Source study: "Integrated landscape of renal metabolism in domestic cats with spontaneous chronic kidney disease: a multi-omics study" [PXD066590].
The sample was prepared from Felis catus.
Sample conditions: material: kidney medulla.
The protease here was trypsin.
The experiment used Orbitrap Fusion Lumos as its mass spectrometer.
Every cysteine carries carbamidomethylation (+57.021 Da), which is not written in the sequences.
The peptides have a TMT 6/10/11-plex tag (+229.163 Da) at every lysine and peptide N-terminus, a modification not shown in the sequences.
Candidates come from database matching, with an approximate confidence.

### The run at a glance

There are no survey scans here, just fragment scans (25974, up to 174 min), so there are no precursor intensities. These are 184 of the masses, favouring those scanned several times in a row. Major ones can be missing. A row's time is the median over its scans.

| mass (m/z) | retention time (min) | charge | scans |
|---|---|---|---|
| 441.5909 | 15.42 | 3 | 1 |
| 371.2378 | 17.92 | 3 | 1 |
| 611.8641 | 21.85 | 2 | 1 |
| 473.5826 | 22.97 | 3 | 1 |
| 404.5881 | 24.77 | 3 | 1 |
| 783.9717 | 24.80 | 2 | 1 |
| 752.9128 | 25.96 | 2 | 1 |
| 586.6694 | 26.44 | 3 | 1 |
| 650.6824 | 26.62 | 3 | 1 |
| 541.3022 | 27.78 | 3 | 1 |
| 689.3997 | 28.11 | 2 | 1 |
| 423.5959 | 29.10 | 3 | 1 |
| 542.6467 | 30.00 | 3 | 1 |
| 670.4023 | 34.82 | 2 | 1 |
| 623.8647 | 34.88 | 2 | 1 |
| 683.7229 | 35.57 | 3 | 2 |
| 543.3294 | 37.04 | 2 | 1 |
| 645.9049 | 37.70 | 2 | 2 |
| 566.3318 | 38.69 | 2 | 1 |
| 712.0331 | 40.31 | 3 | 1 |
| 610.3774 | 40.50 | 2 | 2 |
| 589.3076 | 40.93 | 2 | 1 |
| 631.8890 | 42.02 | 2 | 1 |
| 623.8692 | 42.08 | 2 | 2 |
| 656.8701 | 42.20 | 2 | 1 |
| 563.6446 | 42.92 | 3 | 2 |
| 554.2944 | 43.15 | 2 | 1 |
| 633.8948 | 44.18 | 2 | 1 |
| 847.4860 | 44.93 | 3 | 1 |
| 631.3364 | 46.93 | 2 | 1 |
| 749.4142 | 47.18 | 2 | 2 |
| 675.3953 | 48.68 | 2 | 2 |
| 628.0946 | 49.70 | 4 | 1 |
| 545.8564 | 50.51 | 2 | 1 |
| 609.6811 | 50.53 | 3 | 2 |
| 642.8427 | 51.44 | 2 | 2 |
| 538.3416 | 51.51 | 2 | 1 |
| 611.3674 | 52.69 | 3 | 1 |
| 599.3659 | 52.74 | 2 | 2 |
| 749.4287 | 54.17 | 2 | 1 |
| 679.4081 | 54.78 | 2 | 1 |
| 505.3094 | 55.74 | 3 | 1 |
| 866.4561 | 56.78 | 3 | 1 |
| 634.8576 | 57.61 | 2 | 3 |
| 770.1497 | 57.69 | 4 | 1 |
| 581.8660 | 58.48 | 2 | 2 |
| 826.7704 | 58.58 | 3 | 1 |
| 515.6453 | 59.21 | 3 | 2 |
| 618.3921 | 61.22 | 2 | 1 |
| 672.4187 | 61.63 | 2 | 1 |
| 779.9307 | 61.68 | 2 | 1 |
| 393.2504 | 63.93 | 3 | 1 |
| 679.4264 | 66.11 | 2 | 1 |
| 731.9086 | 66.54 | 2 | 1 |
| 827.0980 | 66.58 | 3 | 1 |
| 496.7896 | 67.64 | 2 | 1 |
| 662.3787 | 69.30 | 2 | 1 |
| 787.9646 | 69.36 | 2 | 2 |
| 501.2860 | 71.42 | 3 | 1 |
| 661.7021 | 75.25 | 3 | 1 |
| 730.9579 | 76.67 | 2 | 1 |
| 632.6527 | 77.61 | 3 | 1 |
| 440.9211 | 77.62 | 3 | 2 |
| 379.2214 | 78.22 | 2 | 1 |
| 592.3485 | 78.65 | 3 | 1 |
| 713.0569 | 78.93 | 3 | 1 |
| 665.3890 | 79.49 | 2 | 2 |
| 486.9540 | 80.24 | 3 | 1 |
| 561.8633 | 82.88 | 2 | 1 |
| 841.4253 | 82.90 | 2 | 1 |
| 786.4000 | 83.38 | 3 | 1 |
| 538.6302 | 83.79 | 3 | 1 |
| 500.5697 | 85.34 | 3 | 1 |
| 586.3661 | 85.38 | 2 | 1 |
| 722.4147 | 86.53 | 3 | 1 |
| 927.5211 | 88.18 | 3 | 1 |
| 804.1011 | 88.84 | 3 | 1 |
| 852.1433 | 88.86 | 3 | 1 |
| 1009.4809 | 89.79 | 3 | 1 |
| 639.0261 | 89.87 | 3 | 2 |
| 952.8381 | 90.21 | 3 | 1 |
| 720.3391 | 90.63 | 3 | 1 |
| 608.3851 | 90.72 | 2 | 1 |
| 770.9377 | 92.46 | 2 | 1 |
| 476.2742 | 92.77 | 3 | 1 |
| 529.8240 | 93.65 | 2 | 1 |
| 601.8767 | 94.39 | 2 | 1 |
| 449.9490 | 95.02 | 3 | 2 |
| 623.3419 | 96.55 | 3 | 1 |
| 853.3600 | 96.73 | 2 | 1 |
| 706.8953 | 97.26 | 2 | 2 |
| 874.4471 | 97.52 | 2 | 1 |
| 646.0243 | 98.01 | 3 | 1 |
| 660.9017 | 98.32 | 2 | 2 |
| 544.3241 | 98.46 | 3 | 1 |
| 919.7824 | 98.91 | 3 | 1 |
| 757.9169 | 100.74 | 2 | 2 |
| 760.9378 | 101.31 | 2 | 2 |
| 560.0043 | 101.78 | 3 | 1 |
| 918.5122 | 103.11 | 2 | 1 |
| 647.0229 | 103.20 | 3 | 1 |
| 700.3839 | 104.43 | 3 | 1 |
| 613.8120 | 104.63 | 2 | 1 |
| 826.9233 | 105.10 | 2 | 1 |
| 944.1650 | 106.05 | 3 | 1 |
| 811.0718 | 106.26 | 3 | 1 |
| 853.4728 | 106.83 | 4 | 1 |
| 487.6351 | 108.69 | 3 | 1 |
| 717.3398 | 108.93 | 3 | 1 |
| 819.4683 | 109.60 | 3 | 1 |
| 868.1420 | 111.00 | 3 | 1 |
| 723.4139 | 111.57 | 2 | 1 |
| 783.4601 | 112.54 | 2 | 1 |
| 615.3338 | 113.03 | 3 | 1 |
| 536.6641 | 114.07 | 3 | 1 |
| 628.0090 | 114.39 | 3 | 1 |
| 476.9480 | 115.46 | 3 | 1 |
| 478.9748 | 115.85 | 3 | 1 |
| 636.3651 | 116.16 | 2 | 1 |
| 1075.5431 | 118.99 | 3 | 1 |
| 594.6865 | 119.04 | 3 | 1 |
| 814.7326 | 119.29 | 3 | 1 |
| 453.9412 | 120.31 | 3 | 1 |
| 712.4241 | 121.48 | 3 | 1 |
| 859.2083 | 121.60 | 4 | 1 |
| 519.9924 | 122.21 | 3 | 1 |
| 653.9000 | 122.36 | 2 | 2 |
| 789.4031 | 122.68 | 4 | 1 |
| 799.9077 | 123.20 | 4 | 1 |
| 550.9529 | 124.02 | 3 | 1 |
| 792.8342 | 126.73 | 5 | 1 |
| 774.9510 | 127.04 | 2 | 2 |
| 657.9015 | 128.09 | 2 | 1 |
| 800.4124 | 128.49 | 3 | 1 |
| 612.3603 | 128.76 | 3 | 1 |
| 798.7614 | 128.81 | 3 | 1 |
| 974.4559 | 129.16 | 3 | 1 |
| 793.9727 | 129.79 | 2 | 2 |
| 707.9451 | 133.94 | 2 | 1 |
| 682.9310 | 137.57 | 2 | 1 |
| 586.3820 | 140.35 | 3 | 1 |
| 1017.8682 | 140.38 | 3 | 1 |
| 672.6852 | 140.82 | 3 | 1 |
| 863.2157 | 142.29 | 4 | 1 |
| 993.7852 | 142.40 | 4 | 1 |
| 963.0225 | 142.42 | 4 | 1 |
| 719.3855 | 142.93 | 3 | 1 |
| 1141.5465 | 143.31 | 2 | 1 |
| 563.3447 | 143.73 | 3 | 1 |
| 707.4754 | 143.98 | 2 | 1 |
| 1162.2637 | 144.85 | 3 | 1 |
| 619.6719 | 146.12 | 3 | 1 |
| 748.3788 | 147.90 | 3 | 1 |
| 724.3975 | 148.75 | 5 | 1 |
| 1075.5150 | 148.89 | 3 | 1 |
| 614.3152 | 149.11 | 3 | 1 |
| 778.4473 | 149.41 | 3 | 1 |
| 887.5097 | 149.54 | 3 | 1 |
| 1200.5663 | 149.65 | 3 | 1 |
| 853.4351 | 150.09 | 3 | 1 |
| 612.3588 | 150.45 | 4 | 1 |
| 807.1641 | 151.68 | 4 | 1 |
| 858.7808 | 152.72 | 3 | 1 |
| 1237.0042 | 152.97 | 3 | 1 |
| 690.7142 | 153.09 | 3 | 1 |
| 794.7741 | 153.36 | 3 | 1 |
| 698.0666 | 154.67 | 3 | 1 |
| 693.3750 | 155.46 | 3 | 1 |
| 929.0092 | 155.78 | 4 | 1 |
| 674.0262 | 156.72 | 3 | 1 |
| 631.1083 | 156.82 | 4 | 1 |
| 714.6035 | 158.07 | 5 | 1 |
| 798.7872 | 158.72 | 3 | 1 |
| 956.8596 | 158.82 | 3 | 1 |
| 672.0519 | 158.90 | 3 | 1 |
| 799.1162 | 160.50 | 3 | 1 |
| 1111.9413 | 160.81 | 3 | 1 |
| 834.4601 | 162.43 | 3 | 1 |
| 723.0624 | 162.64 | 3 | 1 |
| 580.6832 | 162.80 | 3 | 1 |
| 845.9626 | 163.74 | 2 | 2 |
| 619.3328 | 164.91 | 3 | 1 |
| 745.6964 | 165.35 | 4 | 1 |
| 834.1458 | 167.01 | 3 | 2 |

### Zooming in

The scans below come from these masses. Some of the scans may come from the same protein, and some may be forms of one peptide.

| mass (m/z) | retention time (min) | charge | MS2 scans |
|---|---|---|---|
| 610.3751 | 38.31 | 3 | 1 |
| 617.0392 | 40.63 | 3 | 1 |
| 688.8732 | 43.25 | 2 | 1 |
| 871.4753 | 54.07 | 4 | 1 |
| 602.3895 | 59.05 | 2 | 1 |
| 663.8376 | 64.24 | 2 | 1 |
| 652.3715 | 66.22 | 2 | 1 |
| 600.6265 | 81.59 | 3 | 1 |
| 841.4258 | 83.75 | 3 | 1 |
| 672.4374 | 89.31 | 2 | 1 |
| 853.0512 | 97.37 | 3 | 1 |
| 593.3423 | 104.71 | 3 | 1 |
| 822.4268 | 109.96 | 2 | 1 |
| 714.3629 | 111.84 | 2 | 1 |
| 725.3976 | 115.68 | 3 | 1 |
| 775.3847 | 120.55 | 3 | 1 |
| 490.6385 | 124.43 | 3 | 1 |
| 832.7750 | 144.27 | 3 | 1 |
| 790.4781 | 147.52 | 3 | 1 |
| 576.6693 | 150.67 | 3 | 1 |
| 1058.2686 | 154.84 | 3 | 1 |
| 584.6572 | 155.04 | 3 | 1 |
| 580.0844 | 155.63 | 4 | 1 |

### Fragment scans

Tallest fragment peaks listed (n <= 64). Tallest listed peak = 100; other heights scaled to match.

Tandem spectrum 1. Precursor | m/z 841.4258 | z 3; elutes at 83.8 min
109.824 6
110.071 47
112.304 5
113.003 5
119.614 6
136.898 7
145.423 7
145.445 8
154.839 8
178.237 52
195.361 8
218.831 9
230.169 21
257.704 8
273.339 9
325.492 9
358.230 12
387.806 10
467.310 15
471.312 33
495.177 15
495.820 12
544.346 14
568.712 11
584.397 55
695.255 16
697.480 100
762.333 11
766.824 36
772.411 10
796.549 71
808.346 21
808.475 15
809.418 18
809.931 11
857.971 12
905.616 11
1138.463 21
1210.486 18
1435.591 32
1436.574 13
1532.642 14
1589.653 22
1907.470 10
Top candidate: QLIIVHGPPEASQDLAECCR, probability 99%
Ion assignments: {"b4": 697.480, "b5": 796.549, "b3": 584.397, "Imm-H": 110.071, "y13++": 766.824, "b2": 471.312, "y12": 1435.591, "y14": 1589.653, "y9": 1138.463, "y6": 808.346, "whole tag": 230.169, "y5": 695.255, "b6++": 467.310, "y3": 495.177, "y13": 1532.642, "b8++": 544.346, "b1": 358.230, "b7++": 495.820, "b14++": 857.971}

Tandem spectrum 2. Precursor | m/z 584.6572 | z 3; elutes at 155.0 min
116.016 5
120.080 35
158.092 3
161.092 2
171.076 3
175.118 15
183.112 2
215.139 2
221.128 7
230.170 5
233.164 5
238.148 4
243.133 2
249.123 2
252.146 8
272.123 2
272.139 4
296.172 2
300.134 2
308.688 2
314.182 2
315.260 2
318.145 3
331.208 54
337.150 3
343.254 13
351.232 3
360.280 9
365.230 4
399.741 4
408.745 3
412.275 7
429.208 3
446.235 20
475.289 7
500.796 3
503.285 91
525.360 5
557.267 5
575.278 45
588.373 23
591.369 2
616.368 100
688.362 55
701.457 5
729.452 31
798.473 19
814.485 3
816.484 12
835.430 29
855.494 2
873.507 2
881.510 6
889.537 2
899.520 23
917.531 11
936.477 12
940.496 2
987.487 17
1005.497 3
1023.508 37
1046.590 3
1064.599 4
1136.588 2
Top candidate: LCLISTFLEDGVR, probability 99%
Ion assignments: {"b3": 616.368, "b2": 503.285, "y6": 688.362, "y3": 331.208, "y5": 575.278, "y9": 1023.508, "Imm-F": 120.080, "b4": 729.452, "y7": 835.430, "b6-H2O": 899.520, "a3": 588.373, "y4": 446.235, "b5-H2O": 798.473, "y1": 175.118, "b1": 343.254, "y8": 936.477, "b5": 816.484, "b6": 917.531, "a2": 475.289, "TF-CO internal": 221.128, "y5-H2O": 557.267, "whole tag": 230.170, "a4": 701.457, "b7": 1064.599, "y9-H2O": 1005.497, "y4-NH3": 429.208, "y1-NH3": 158.092, "b7-H2O": 1046.590, "a1": 315.260, "y3-NH3": 314.182, "a6": 889.537, "TF internal": 249.123, "LE-CO internal": 215.139, "DGV internal": 272.123, "y10": 1136.588, "LE internal": 243.133}

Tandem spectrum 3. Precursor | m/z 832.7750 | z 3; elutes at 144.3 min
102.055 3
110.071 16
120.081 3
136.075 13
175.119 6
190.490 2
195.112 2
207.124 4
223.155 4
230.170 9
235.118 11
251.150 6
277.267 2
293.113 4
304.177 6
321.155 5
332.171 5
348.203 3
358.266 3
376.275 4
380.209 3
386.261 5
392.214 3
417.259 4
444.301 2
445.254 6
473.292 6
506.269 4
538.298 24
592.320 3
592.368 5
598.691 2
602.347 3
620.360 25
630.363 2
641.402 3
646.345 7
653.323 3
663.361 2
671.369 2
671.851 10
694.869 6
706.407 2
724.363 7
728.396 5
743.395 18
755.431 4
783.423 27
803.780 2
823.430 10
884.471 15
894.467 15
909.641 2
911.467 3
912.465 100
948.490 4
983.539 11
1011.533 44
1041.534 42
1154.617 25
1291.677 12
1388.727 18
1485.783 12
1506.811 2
Top candidate: GVSFYEVPPHLFAVADTVYR, probability 99%
Ion assignments: {"b6": 912.465, "b7": 1011.533, "y9": 1041.534, "b5": 783.423, "y10": 1154.617, "b4": 620.360, "y4": 538.298, "y13++": 743.395, "y12": 1388.727, "Imm-H": 110.071, "y8": 894.467, "a6": 884.471, "Imm-Y": 136.075, "y11": 1291.677, "y13": 1485.783, "PH internal": 235.118, "a7": 983.539, "y7": 823.430, "b10++": 671.851, "whole tag": 230.170, "y11++": 646.345, "y6": 724.363, "y1": 175.119, "b3": 473.292, "PPHL internal": 445.254, "HL internal": 251.150, "y12++": 694.869, "a4": 592.368, "b11++": 728.396, "b2": 386.261, "y2-NH3": 321.155, "PPH internal": 332.171, "a5": 755.431, "PH-CO internal": 207.124, "HL-CO internal": 223.155, "YE internal": 293.113, "y5": 653.323, "PPHLF internal": 592.320, "a2": 358.266, "PHL internal": 348.203, "Imm-E": 102.055, "Imm-F": 120.081, "b4-H2O": 602.347, "PPHLFA internal": 663.361, "PP internal": 195.112}

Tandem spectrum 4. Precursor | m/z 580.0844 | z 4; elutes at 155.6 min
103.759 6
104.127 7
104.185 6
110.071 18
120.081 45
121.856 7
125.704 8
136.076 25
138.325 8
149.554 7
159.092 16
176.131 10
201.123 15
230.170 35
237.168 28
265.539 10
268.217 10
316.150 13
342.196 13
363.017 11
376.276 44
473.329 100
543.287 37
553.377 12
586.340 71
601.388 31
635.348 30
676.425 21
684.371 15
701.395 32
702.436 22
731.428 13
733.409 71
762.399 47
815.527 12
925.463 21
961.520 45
Top candidate: QLDFLDLSNNLLTGAPK, probability 99%
Ion assignments: {"y2": 473.329, "b3": 586.340, "b4": 733.409, "Imm-F": 120.081, "b6": 961.520, "y1": 376.276, "whole tag": 230.170, "y4": 601.388, "y2++": 237.168, "y5": 702.436, "LS internal": 201.123, "DLS internal": 316.150, "y6": 815.527}

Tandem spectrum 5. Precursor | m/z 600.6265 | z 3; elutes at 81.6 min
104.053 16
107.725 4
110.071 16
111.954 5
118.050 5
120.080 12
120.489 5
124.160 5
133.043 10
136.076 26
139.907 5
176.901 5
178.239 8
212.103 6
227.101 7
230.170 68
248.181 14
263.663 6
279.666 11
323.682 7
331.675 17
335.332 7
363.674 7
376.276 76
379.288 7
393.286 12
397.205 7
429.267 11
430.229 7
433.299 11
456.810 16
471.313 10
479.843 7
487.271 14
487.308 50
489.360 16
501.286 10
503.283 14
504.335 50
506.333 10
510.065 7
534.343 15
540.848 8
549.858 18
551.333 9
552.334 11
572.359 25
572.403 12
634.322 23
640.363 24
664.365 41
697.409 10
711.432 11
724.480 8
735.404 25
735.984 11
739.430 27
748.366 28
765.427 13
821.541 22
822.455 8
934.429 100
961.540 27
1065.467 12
Top candidate: SWMNADMACQK, probability 99%
Ion assignments: {"b6": 934.429, "y1": 376.276, "whole tag": 230.170, "y2-NH3": 487.308, "y2": 504.335, "y3": 664.365, "b4": 748.366, "y4": 735.404, "b3": 634.322, "Imm-M": 104.053, "b2": 503.283, "b7": 1065.467, "Imm-C(cam)": 133.043}

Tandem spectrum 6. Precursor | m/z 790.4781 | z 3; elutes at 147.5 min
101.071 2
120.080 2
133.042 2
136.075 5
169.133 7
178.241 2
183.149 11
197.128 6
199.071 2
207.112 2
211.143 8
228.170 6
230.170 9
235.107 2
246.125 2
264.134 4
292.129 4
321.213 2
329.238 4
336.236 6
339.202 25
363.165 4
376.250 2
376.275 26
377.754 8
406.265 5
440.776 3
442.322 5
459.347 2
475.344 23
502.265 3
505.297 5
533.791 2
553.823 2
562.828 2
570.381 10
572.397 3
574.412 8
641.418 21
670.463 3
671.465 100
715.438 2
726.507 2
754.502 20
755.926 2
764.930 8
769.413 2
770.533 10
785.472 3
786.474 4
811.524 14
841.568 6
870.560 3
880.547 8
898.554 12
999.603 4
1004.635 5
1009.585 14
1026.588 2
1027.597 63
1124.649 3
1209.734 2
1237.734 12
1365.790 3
Top candidate: VLQALGSEPIQYAVPVVK, probability 99%
Ion assignments: {"y4": 671.465, "b8": 1027.597, "y1": 376.275, "PIQ internal": 339.202, "y2": 475.344, "b4": 641.418, "b5": 754.502, "b8-H2O": 1009.585, "b6": 811.524, "b10": 1237.734, "b7": 898.554, "PI-CO internal": 183.149, "y5": 770.533, "b3": 570.381, "whole tag": 230.170, "y3": 574.412, "PI internal": 211.143, "b7-H2O": 880.547, "VP-CO internal": 169.133, "VP internal": 197.128, "y4++": 336.236, "y6": 841.568, "Imm-Y": 136.075, "y7": 1004.635, "b2": 442.322, "a8": 999.603, "QYA internal": 363.165, "QY internal": 292.129, "b1": 329.238, "QY-CO internal": 264.134, "b9": 1124.649, "a7": 870.560, "b11": 1365.790, "PIQY internal": 502.265, "Imm-Q": 101.071, "YA internal": 235.107, "a10": 1209.734, "YA-CO internal": 207.112, "a5": 726.507}

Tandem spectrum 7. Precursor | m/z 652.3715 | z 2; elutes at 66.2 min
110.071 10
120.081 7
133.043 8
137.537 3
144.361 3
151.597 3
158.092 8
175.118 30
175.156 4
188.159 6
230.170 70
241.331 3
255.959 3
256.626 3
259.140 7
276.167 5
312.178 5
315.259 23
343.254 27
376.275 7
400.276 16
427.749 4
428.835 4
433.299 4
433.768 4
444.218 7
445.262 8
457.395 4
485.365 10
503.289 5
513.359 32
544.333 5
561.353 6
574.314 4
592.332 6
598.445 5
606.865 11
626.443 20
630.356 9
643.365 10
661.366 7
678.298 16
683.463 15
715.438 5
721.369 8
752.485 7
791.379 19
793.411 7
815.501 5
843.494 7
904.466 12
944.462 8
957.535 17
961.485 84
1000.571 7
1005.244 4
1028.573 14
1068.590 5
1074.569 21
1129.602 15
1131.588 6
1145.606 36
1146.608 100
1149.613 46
Top candidate: IGLLGCNATR, probability 99%
Ion assignments: {"y9": 961.485, "whole tag": 230.170, "b3": 513.359, "y1": 175.118, "b1": 343.254, "a1": 315.259, "b4": 626.443, "y7": 791.379, "b7": 957.535, "y6": 678.298, "b2": 400.276, "b5": 683.463, "b8": 1028.573, "y8": 904.466, "precursor-H2O++": 643.365, "a3": 485.365, "y1-NH3": 158.092, "y9-NH3": 944.462, "Imm-C(cam)": 133.043, "y4-NH3": 444.218, "b6": 843.494, "y2-NH3": 259.140, "a8": 1000.571, "a6": 815.501, "y2": 276.167, "a4": 598.445}

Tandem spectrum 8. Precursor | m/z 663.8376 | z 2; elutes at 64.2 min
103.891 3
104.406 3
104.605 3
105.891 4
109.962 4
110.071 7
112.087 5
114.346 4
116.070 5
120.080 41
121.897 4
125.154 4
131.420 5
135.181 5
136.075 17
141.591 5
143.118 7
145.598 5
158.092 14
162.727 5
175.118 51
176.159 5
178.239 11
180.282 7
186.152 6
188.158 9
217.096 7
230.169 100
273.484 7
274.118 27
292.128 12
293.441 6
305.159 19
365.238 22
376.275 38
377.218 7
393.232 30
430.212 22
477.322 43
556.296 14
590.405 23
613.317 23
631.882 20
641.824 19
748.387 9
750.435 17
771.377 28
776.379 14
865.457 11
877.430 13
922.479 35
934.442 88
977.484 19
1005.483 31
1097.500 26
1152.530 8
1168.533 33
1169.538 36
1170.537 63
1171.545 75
Top candidate: YYGYTGAFR, probability 99%
Ion assignments: {"whole tag": 230.169, "b6": 934.442, "y1": 175.118, "Imm-F": 120.080, "b7": 1005.483, "b1": 393.232, "y7": 771.377, "b3": 613.317, "a1": 365.238, "a7": 977.484, "y2-NH3": 305.159, "Imm-Y": 136.075, "b2": 556.296, "y1-NH3": 158.092, "b4": 776.379, "b5": 877.430, "a4": 748.387, "Imm-R-NH3": 112.087}

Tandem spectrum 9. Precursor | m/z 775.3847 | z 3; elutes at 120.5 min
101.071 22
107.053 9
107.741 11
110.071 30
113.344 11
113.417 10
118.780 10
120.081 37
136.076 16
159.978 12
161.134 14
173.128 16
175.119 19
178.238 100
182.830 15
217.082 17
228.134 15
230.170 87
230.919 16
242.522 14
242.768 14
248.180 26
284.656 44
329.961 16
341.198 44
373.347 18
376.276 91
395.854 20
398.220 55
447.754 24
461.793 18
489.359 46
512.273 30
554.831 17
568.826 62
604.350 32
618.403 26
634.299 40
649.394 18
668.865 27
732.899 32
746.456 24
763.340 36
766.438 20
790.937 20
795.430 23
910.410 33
Top candidate: SHNLNVEYNIFEGLECR selected as M+1, probability 99%
Ion assignments: {"whole tag": 230.170, "b5++": 398.220, "b3++": 284.656, "b4++": 341.198, "y5": 634.299, "Imm-F": 120.081, "y6": 763.340, "y7": 910.410, "b7++": 512.273, "Imm-H": 110.071, "b6++": 447.754, "b5": 795.430, "y1": 175.119, "Imm-Y": 136.076}

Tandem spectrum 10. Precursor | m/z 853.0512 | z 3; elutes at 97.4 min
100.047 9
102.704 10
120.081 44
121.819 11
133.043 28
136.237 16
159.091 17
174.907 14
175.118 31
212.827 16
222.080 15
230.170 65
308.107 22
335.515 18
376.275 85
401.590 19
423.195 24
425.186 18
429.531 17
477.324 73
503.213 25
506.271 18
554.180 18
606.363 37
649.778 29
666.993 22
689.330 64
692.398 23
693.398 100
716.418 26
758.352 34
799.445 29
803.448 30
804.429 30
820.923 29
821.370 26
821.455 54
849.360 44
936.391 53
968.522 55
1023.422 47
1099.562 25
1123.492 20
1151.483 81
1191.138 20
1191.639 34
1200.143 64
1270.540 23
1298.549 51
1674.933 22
Top candidate: TENDCSSQFCMFQSETK, probability 99%
Ion assignments: {"y4": 693.398, "y1": 376.275, "b8": 1151.483, "y2": 477.324, "whole tag": 230.170, "b4": 689.330, "y6": 968.522, "y5": 821.455, "b6": 936.391, "b9": 1298.549, "b7": 1023.422, "b5": 849.360, "Imm-F": 120.081, "y3": 606.363, "y5-H2O": 803.448, "y5-NH3": 804.429, "Imm-C(cam)": 133.043, "a5": 821.370, "y7": 1099.562, "FC internal": 308.107, "a8": 1123.492}

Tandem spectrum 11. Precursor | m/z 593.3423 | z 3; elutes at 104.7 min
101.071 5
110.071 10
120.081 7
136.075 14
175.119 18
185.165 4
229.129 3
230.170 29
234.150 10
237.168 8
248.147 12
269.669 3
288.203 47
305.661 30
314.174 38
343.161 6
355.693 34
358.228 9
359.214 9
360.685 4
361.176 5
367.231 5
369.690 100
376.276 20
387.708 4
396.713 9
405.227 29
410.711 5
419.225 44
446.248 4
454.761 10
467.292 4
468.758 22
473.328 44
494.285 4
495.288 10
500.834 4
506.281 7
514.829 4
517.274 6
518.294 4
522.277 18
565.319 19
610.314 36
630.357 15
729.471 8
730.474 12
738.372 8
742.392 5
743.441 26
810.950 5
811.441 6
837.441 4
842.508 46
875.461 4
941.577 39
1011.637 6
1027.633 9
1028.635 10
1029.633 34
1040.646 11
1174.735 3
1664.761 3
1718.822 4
Top candidate: AGHDQVVVLLNDIR, probability 99%
Ion assignments: {"b5++": 369.690, "y2": 288.203, "y7": 842.508, "b6++": 419.225, "y8": 941.577, "b4": 610.314, "b4++": 305.661, "whole tag": 230.170, "y6": 743.441, "b7++": 468.758, "y1": 175.119, "y5": 630.357, "b3++": 248.147, "y9": 1040.646, "Imm-H": 110.071, "b3": 495.288, "b2": 358.228, "b5": 738.372, "y4": 517.274, "DQV internal": 343.161, "b5-NH3++": 361.176, "b6-NH3++": 410.711, "Imm-Q": 101.071, "b6": 837.441, "b5-H2O++": 360.685, "b8++": 518.294, "a3": 467.292}

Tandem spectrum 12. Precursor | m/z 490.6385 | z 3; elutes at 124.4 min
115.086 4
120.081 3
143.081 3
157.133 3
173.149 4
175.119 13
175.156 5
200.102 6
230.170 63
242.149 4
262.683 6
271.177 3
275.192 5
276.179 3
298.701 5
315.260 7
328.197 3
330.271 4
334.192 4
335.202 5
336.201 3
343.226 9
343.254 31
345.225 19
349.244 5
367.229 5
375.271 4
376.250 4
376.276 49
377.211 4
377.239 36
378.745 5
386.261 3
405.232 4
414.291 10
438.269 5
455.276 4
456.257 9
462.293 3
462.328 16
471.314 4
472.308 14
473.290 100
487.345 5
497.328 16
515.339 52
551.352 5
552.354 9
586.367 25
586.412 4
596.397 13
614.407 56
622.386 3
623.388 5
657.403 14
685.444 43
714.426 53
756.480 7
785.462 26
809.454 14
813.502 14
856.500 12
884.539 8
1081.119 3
Top candidate: LATVAAGALQGLR, probability 99%
Ion assignments: {"whole tag": 230.170, "b4": 614.407, "y7": 714.426, "b3": 515.339, "b5": 685.444, "b1": 343.254, "y8": 785.462, "y5": 586.367, "y3": 345.225, "b3-H2O": 497.328, "y6": 657.403, "b7": 813.502, "y1": 175.119, "b4-H2O": 596.397, "y9": 856.500, "b2": 414.291, "y4-NH3": 456.257, "b8": 884.539, "b6": 756.480, "a1": 315.260, "AAG internal": 200.102, "a3": 487.345, "LQ internal": 242.149, "a4": 586.412, "y4-H2O": 455.276, "AA-CO internal": 115.086, "y3-NH3": 328.197, "AA internal": 143.081, "y2-NH3": 271.177}

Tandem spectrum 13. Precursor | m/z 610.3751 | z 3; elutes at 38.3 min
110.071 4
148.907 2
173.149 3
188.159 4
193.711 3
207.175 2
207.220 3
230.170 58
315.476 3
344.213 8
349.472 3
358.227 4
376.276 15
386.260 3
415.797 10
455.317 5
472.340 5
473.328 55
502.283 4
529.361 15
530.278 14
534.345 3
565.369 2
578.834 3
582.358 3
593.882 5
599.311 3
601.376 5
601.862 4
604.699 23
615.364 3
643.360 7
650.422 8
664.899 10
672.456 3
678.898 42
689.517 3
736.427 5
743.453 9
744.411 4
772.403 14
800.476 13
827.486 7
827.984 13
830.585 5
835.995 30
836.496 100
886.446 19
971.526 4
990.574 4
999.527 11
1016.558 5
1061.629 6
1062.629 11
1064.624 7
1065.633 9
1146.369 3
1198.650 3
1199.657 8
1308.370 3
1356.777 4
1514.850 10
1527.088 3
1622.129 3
Top candidate: NGELENIKPK, probability 99%
Ion assignments: {"whole tag": 230.170, "y2": 473.328, "b8++": 678.898, "precursor-NH3+++": 604.699, "b6": 886.446, "y5++": 529.361, "y1": 376.276, "b5": 772.403, "b3": 530.278, "b7": 999.527, "y3++": 415.797, "y9++": 743.453, "y7++": 650.422, "b1": 344.213, "b4": 643.360, "y6++": 593.882, "y4++": 472.340, "y2-H2O": 455.317, "y3": 830.585, "a3": 502.283, "a5": 744.411, "b8": 1356.777, "a4": 615.364}

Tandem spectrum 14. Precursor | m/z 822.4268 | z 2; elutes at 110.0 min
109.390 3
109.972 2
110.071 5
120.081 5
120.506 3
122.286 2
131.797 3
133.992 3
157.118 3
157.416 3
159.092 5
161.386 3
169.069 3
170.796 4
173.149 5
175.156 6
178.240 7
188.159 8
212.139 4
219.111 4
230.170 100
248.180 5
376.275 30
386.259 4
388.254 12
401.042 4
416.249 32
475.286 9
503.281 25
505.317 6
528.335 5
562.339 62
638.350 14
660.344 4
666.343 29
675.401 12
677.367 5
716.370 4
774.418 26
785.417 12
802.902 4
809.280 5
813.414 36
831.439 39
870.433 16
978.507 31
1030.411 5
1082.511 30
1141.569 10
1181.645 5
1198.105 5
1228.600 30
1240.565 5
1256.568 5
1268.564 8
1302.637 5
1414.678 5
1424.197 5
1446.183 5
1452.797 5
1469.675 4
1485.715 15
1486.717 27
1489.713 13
Top candidate: WSYFGPDGEK, probability 99%
Ion assignments: {"whole tag": 230.170, "y3": 562.339, "y6": 831.439, "b4": 813.414, "b1": 416.249, "y7": 978.507, "y1": 376.275, "b7": 1082.511, "y9": 1228.600, "b3": 666.343, "y5": 774.418, "b2": 503.281, "b5": 870.433, "a3": 638.350, "a1": 388.254, "a4": 785.417, "y8": 1141.569, "a2": 475.286, "b9": 1268.564, "y2": 505.317, "Imm-W": 159.092, "Imm-F": 120.081, "y4": 677.367, "y4-NH3": 660.344}

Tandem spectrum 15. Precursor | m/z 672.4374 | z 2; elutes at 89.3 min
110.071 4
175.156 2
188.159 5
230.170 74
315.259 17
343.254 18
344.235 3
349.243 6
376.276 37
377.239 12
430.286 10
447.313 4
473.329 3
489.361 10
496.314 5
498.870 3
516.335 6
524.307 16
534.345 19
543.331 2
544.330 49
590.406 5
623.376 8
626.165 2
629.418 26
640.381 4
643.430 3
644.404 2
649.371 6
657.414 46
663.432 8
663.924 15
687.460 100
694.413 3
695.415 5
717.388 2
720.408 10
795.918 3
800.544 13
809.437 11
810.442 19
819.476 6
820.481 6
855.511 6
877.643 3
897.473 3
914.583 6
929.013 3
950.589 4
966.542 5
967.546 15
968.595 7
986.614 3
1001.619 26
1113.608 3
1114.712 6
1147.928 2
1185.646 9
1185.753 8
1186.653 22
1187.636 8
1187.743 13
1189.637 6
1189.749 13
Top candidate: ISNIPTIK, probability 99%
Ion assignments: {"y4": 687.460, "whole tag": 230.170, "b3": 544.330, "b4": 657.414, "y1": 376.276, "y7": 1001.619, "a4": 629.418, "b1": 343.254, "a1": 315.259, "precursor-NH3++": 663.924, "y5": 800.544, "y2": 489.361, "b2": 430.286, "precursor-H2O++": 663.432, "b7": 968.595, "b6": 855.511, "a3": 516.335, "y6": 914.583, "y3": 590.406, "b4-NH3": 640.381, "b7-H2O": 950.589, "y4++": 344.235}
Further peaks fit a co-eluting peptide: FFVADSAK/2 at m/z 671.89, with y2 447.313, b2 524.307, y3 534.345, b3 623.376, y4 649.371, b4 694.413, y5 720.408, b5 809.437, y6 819.476, y7 966.542

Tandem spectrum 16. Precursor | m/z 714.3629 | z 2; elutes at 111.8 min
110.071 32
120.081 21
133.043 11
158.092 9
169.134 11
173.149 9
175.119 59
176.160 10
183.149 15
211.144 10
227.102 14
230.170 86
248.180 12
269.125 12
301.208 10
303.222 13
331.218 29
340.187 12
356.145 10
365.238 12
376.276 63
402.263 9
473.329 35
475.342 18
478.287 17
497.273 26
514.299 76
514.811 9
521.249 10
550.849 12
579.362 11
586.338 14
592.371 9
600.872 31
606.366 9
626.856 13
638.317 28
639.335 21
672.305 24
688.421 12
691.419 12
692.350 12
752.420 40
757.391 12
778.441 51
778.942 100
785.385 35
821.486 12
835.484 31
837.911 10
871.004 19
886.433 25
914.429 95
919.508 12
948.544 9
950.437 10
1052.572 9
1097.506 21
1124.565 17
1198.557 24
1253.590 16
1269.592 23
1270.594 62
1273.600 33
Top candidate: TFCFEPLER, probability 99%
Ion assignments: {"b5": 914.429, "whole tag": 230.170, "y4": 514.299, "y1": 175.119, "b4": 785.385, "b1": 331.218, "b3": 638.317, "y4-NH3": 497.273, "a5": 886.433, "y8": 1097.506, "Imm-F": 120.081, "b7": 1124.565, "b2": 478.287, "a1": 303.222, "a4": 757.391, "EPL internal": 340.187, "Imm-C(cam)": 133.043, "y7": 950.437, "y1-NH3": 158.092}

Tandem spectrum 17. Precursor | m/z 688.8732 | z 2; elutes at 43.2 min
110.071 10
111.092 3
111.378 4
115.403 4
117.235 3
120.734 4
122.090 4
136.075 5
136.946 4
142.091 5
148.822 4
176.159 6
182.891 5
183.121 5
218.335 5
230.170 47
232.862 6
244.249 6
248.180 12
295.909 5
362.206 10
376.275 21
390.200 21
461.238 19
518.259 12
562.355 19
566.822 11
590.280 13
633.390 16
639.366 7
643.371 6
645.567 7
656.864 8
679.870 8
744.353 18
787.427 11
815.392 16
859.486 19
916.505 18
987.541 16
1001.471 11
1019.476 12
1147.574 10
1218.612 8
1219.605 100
Top candidate: CAGPEAWK, probability 99%
Ion assignments: {"whole tag": 230.170, "b1": 390.200, "y1": 376.275, "y2": 562.355, "y5": 859.486, "b2": 461.238, "b5": 744.353, "y6": 916.505, "y3": 633.390, "b6": 815.392, "y7": 987.541, "b3": 518.259, "b7": 1001.471, "a1": 362.206, "precursor-H2O++": 679.870}

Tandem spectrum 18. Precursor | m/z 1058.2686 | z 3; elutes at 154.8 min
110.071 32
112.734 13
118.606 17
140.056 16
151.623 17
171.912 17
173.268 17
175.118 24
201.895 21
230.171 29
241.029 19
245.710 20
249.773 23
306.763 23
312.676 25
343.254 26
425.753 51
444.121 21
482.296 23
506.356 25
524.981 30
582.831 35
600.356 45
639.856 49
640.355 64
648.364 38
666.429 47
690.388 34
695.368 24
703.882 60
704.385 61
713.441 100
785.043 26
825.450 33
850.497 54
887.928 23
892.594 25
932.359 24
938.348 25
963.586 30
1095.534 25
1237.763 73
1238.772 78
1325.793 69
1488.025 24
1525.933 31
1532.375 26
Top candidate: LQELHLSNNQLESLSPTFLLPAPLLR, probability 90%
Ion assignments: {"b4": 713.441, "y11 M+1": 1238.772, "y11": 1237.763, "b9++ M+1": 640.355, "b10++ M+1": 704.385, "b10++": 703.882, "b5": 850.497, "b5++": 425.753, "b9++": 639.856, "y6": 666.429, "b3": 600.356, "b8++": 582.831, "Imm-H": 110.071, "b6": 963.586, "whole tag": 230.171, "b1": 343.254, "y8": 892.594, "y1": 175.118, "b10-NH3++": 695.368, "b6++": 482.296}

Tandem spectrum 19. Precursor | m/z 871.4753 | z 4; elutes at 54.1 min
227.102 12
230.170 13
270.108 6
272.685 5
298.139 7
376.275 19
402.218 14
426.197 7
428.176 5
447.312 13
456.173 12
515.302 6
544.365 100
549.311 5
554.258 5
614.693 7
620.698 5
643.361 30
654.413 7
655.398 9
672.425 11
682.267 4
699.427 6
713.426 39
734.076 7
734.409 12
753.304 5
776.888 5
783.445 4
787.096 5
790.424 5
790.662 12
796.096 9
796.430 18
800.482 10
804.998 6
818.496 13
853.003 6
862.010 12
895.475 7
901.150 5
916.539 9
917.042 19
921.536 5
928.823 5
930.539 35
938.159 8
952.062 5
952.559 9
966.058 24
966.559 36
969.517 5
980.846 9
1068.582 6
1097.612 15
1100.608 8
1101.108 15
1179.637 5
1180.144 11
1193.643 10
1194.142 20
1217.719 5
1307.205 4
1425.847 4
Top candidate: GDIQPSAAVKPLSHAPGN(deam)GEPEAQQPAK, probability 95%
Ion assignments: {"y3": 544.365, "b10++": 713.426, "b15++ M+1": 966.559, "b14++": 930.539, "b4": 643.361, "b15++": 966.058, "b20++ M+1": 1194.142, "y1": 376.275, "b20+++ M+1": 796.430, "y8": 1097.612, "b18++ M+1": 1101.108, "b2": 402.218, "whole tag": 230.170, "y2": 447.312, "b12++": 818.496, "PGN(deam)GE internal": 456.173, "EP internal": 227.102, "b13++": 862.010, "b18+++ M+1": 734.409, "y4": 672.425, "b20++": 1193.643, "y5": 800.482, "y4-NH3": 655.398, "b20+++": 796.096, "b18++": 1100.608, "PEA internal": 298.139, "b18+++": 734.076, "y4-H2O": 654.413, "PEAQ internal": 426.197, "b9": 1068.582, "b3": 515.302, "PGN(deam) internal": 270.108, "b13-H2O++": 853.003, "b8": 969.517, "b14-H2O++": 921.536, "y3++": 272.685, "PEAQQ internal": 554.258, "b14+++": 620.698, "y13++": 776.888, "y8++": 549.311, "b10": 1425.847}

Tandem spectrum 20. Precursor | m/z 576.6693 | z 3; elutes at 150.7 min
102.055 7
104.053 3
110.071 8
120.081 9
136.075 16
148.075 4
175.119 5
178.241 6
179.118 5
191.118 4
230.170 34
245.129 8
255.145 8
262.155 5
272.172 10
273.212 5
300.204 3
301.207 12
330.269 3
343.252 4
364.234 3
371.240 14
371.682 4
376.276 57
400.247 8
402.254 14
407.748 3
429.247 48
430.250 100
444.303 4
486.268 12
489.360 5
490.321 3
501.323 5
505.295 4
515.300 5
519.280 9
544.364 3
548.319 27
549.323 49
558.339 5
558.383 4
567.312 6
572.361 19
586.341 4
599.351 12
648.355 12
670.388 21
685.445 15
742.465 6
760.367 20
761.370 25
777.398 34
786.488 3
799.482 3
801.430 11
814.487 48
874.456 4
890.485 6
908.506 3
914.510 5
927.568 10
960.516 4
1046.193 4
Top candidate: GITALELMAIDVPR, probability 99%
Ion assignments: {"b6": 814.487, "whole tag": 230.170, "y6": 670.388, "b4": 572.361, "b5": 685.445, "y3": 371.240, "y5": 599.351, "y4": 486.268, "y7": 801.430, "y2": 272.172, "b7": 927.568, "y2-NH3": 255.145, "Imm-E": 102.055, "y1": 175.119, "y8": 914.510, "b3": 501.323, "Imm-M": 104.053, "a4": 544.364, "a6": 786.488}

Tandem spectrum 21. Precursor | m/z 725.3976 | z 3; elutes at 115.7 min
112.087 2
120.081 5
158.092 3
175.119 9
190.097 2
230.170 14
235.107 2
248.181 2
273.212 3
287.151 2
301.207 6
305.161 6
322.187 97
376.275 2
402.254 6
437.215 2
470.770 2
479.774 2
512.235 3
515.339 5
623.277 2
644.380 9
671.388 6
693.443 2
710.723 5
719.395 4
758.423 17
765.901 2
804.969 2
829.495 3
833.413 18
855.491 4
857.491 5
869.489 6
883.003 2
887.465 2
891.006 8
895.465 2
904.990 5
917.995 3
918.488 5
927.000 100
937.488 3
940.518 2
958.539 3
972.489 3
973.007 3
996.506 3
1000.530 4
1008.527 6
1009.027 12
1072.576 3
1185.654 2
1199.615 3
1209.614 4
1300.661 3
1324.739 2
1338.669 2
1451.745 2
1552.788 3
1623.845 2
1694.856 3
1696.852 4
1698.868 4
Top candidate: ATLENVTNLRPLGEDFR, probability 99%
Ion assignments: {"b15++": 927.000, "y2": 322.187, "y7": 833.413, "b5": 758.423, "whole tag": 230.170, "y1": 175.119, "b4": 644.380, "b10++": 671.388, "y2-NH3": 305.161, "b1": 301.207, "b2": 402.254, "b14++": 869.489, "b15-NH3++": 918.488, "Imm-F": 120.081, "b6": 857.491, "b3": 515.339, "precursor-H2O+++": 719.395, "b16++": 1000.530, "y11-NH3": 1300.661, "a1": 273.212, "y10-NH3": 1199.615, "b8": 1072.576, "b15-H2O++": 917.995, "y8-NH3": 972.489, "y16++": 937.488, "PLGED internal": 512.235, "y1-NH3": 158.092, "a6": 829.495, "b7": 958.539, "y13++": 765.901, "y3": 437.215, "b10-NH3": 1324.739, "Imm-R-NH3": 112.087, "b13++": 804.969, "y5": 623.277}

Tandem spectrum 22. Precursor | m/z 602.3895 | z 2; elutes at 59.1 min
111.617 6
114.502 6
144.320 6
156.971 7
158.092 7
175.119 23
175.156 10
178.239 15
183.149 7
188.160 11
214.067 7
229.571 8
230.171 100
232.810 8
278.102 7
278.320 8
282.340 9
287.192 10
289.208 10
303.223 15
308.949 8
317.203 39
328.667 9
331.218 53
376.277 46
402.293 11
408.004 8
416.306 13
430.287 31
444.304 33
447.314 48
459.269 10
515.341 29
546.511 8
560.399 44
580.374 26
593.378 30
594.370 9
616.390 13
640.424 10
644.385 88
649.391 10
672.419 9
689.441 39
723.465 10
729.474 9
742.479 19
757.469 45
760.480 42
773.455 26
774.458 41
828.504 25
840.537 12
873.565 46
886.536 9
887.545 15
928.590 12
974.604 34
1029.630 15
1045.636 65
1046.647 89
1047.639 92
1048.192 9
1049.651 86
Top candidate: TLAEIAK, probability 99%
Ion assignments: {"whole tag": 230.171, "b4": 644.385, "b1": 331.218, "y2": 447.314, "y6": 873.565, "y1": 376.277, "b5": 757.469, "y3": 560.399, "y5": 760.480, "y4": 689.441, "b2": 444.304, "y2-NH3": 430.287, "b3": 515.341, "b6": 828.504, "a1": 303.223, "a2": 416.306, "a4": 616.390, "y4-NH3": 672.419, "a5": 729.474}

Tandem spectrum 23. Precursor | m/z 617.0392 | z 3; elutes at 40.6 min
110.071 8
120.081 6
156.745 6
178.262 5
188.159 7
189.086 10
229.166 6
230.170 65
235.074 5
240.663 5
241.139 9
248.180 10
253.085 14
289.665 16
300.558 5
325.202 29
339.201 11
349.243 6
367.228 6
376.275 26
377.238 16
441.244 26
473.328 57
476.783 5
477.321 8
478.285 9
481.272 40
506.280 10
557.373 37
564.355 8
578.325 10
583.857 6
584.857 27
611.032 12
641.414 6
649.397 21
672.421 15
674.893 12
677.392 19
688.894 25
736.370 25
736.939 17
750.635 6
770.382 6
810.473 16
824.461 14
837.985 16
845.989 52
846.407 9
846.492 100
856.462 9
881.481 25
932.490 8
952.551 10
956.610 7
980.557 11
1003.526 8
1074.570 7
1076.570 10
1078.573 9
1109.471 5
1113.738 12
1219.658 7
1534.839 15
Top candidate: FETEPVSKPK, probability 99%
Ion assignments: {"whole tag": 230.170, "y2": 473.328, "y6++": 557.373, "y1": 376.275, "b4": 736.370, "b8++": 688.894, "y9++": 736.939, "b1": 377.238, "y8++": 672.421, "precursor-H2O+++": 611.032, "y6": 1113.738, "b2": 506.280, "a2": 478.285, "b6": 932.490, "PVSK internal": 641.414, "Imm-F": 120.081, "a1": 349.243}

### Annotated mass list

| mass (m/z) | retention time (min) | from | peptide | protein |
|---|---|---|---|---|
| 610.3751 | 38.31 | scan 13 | NGELENIKPK | PAFAH1B2 |
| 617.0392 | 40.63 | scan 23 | FETEPVSKPK | CD2AP |
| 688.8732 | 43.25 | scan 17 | CAGPEAWK | LRG1 |
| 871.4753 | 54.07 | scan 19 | GDIQPSAAVKPLSHAPGN(deam)GEPEAQQPAK | ANXA13 |
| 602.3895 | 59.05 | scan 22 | TLAEIAK | NONO |
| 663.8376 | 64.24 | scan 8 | YYGYTGAFR | Serotransferrin (A0ABI7XZV6) |
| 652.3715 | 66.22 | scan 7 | IGLLGCNATR | AGXT |
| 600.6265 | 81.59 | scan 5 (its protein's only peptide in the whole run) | SWMNADMACQK | C-type lectin domain-containing protein (A0ABI7VYN0) (rests on one peptide) |
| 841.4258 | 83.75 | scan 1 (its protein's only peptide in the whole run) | QLIIVHGPPEASQDLAECCR | CPSF2 (rests on one peptide) |
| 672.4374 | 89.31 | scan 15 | ISNIPTIK | GSTA4 |
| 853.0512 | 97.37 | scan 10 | TENDCSSQFCMFQSETK | Serotransferrin (A0ABI7XZV6) |
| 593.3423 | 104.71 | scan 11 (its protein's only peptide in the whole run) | AGHDQVVVLLNDIR | CYBC1 (rests on one peptide) |
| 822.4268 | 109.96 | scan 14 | WSYFGPDGEK | CA12 |
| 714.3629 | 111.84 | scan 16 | TFCFEPLER | UBA6 |
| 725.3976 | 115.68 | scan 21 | ATLENVTNLRPLGEDFR | CZIB |
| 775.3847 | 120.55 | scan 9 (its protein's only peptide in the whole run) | SHNLNVEYNIFEGLECR selected as M+1 | DPYSL4 (rests on one peptide) |
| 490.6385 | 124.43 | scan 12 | LATVAAGALQGLR | LRG1 |
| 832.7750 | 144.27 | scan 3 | GVSFYEVPPHLFAVADTVYR | MYO1C |
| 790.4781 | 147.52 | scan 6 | VLQALGSEPIQYAVPVVK | MYO1C |
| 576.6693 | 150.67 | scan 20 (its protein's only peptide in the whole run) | GITALELMAIDVPR | Coagulation factor VII (A0ABI7Z6F5) (rests on one peptide) |
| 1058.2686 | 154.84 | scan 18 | LQELHLSNNQLESLSPTFLLPAPLLR | LRG1 |
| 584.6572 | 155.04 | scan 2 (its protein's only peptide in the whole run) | LCLISTFLEDGVR | SURF4 (rests on one peptide) |
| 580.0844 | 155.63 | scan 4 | QLDFLDLSNNLLTGAPK | LRG1 |

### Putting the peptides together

- Scans 3 and 6: 2 peptides of Myosin IC (MYO1C, A0ABI8ALD7). These scans cover residues 87-106 and 918-935 of its 1071 residues.
- Scans 4, 12, 17 and 18: 4 peptides of LRRCT domain-containing protein (LRG1, A0ABI8ARC5). These scans cover residues 168-193, 322-351 and 403-410 of its 420 residues.
- Scans 8 and 10: 2 peptides of Serotransferrin (TF, A0ABI7XZV6). These scans cover residues 543-551 and 640-656 of its 708 residues.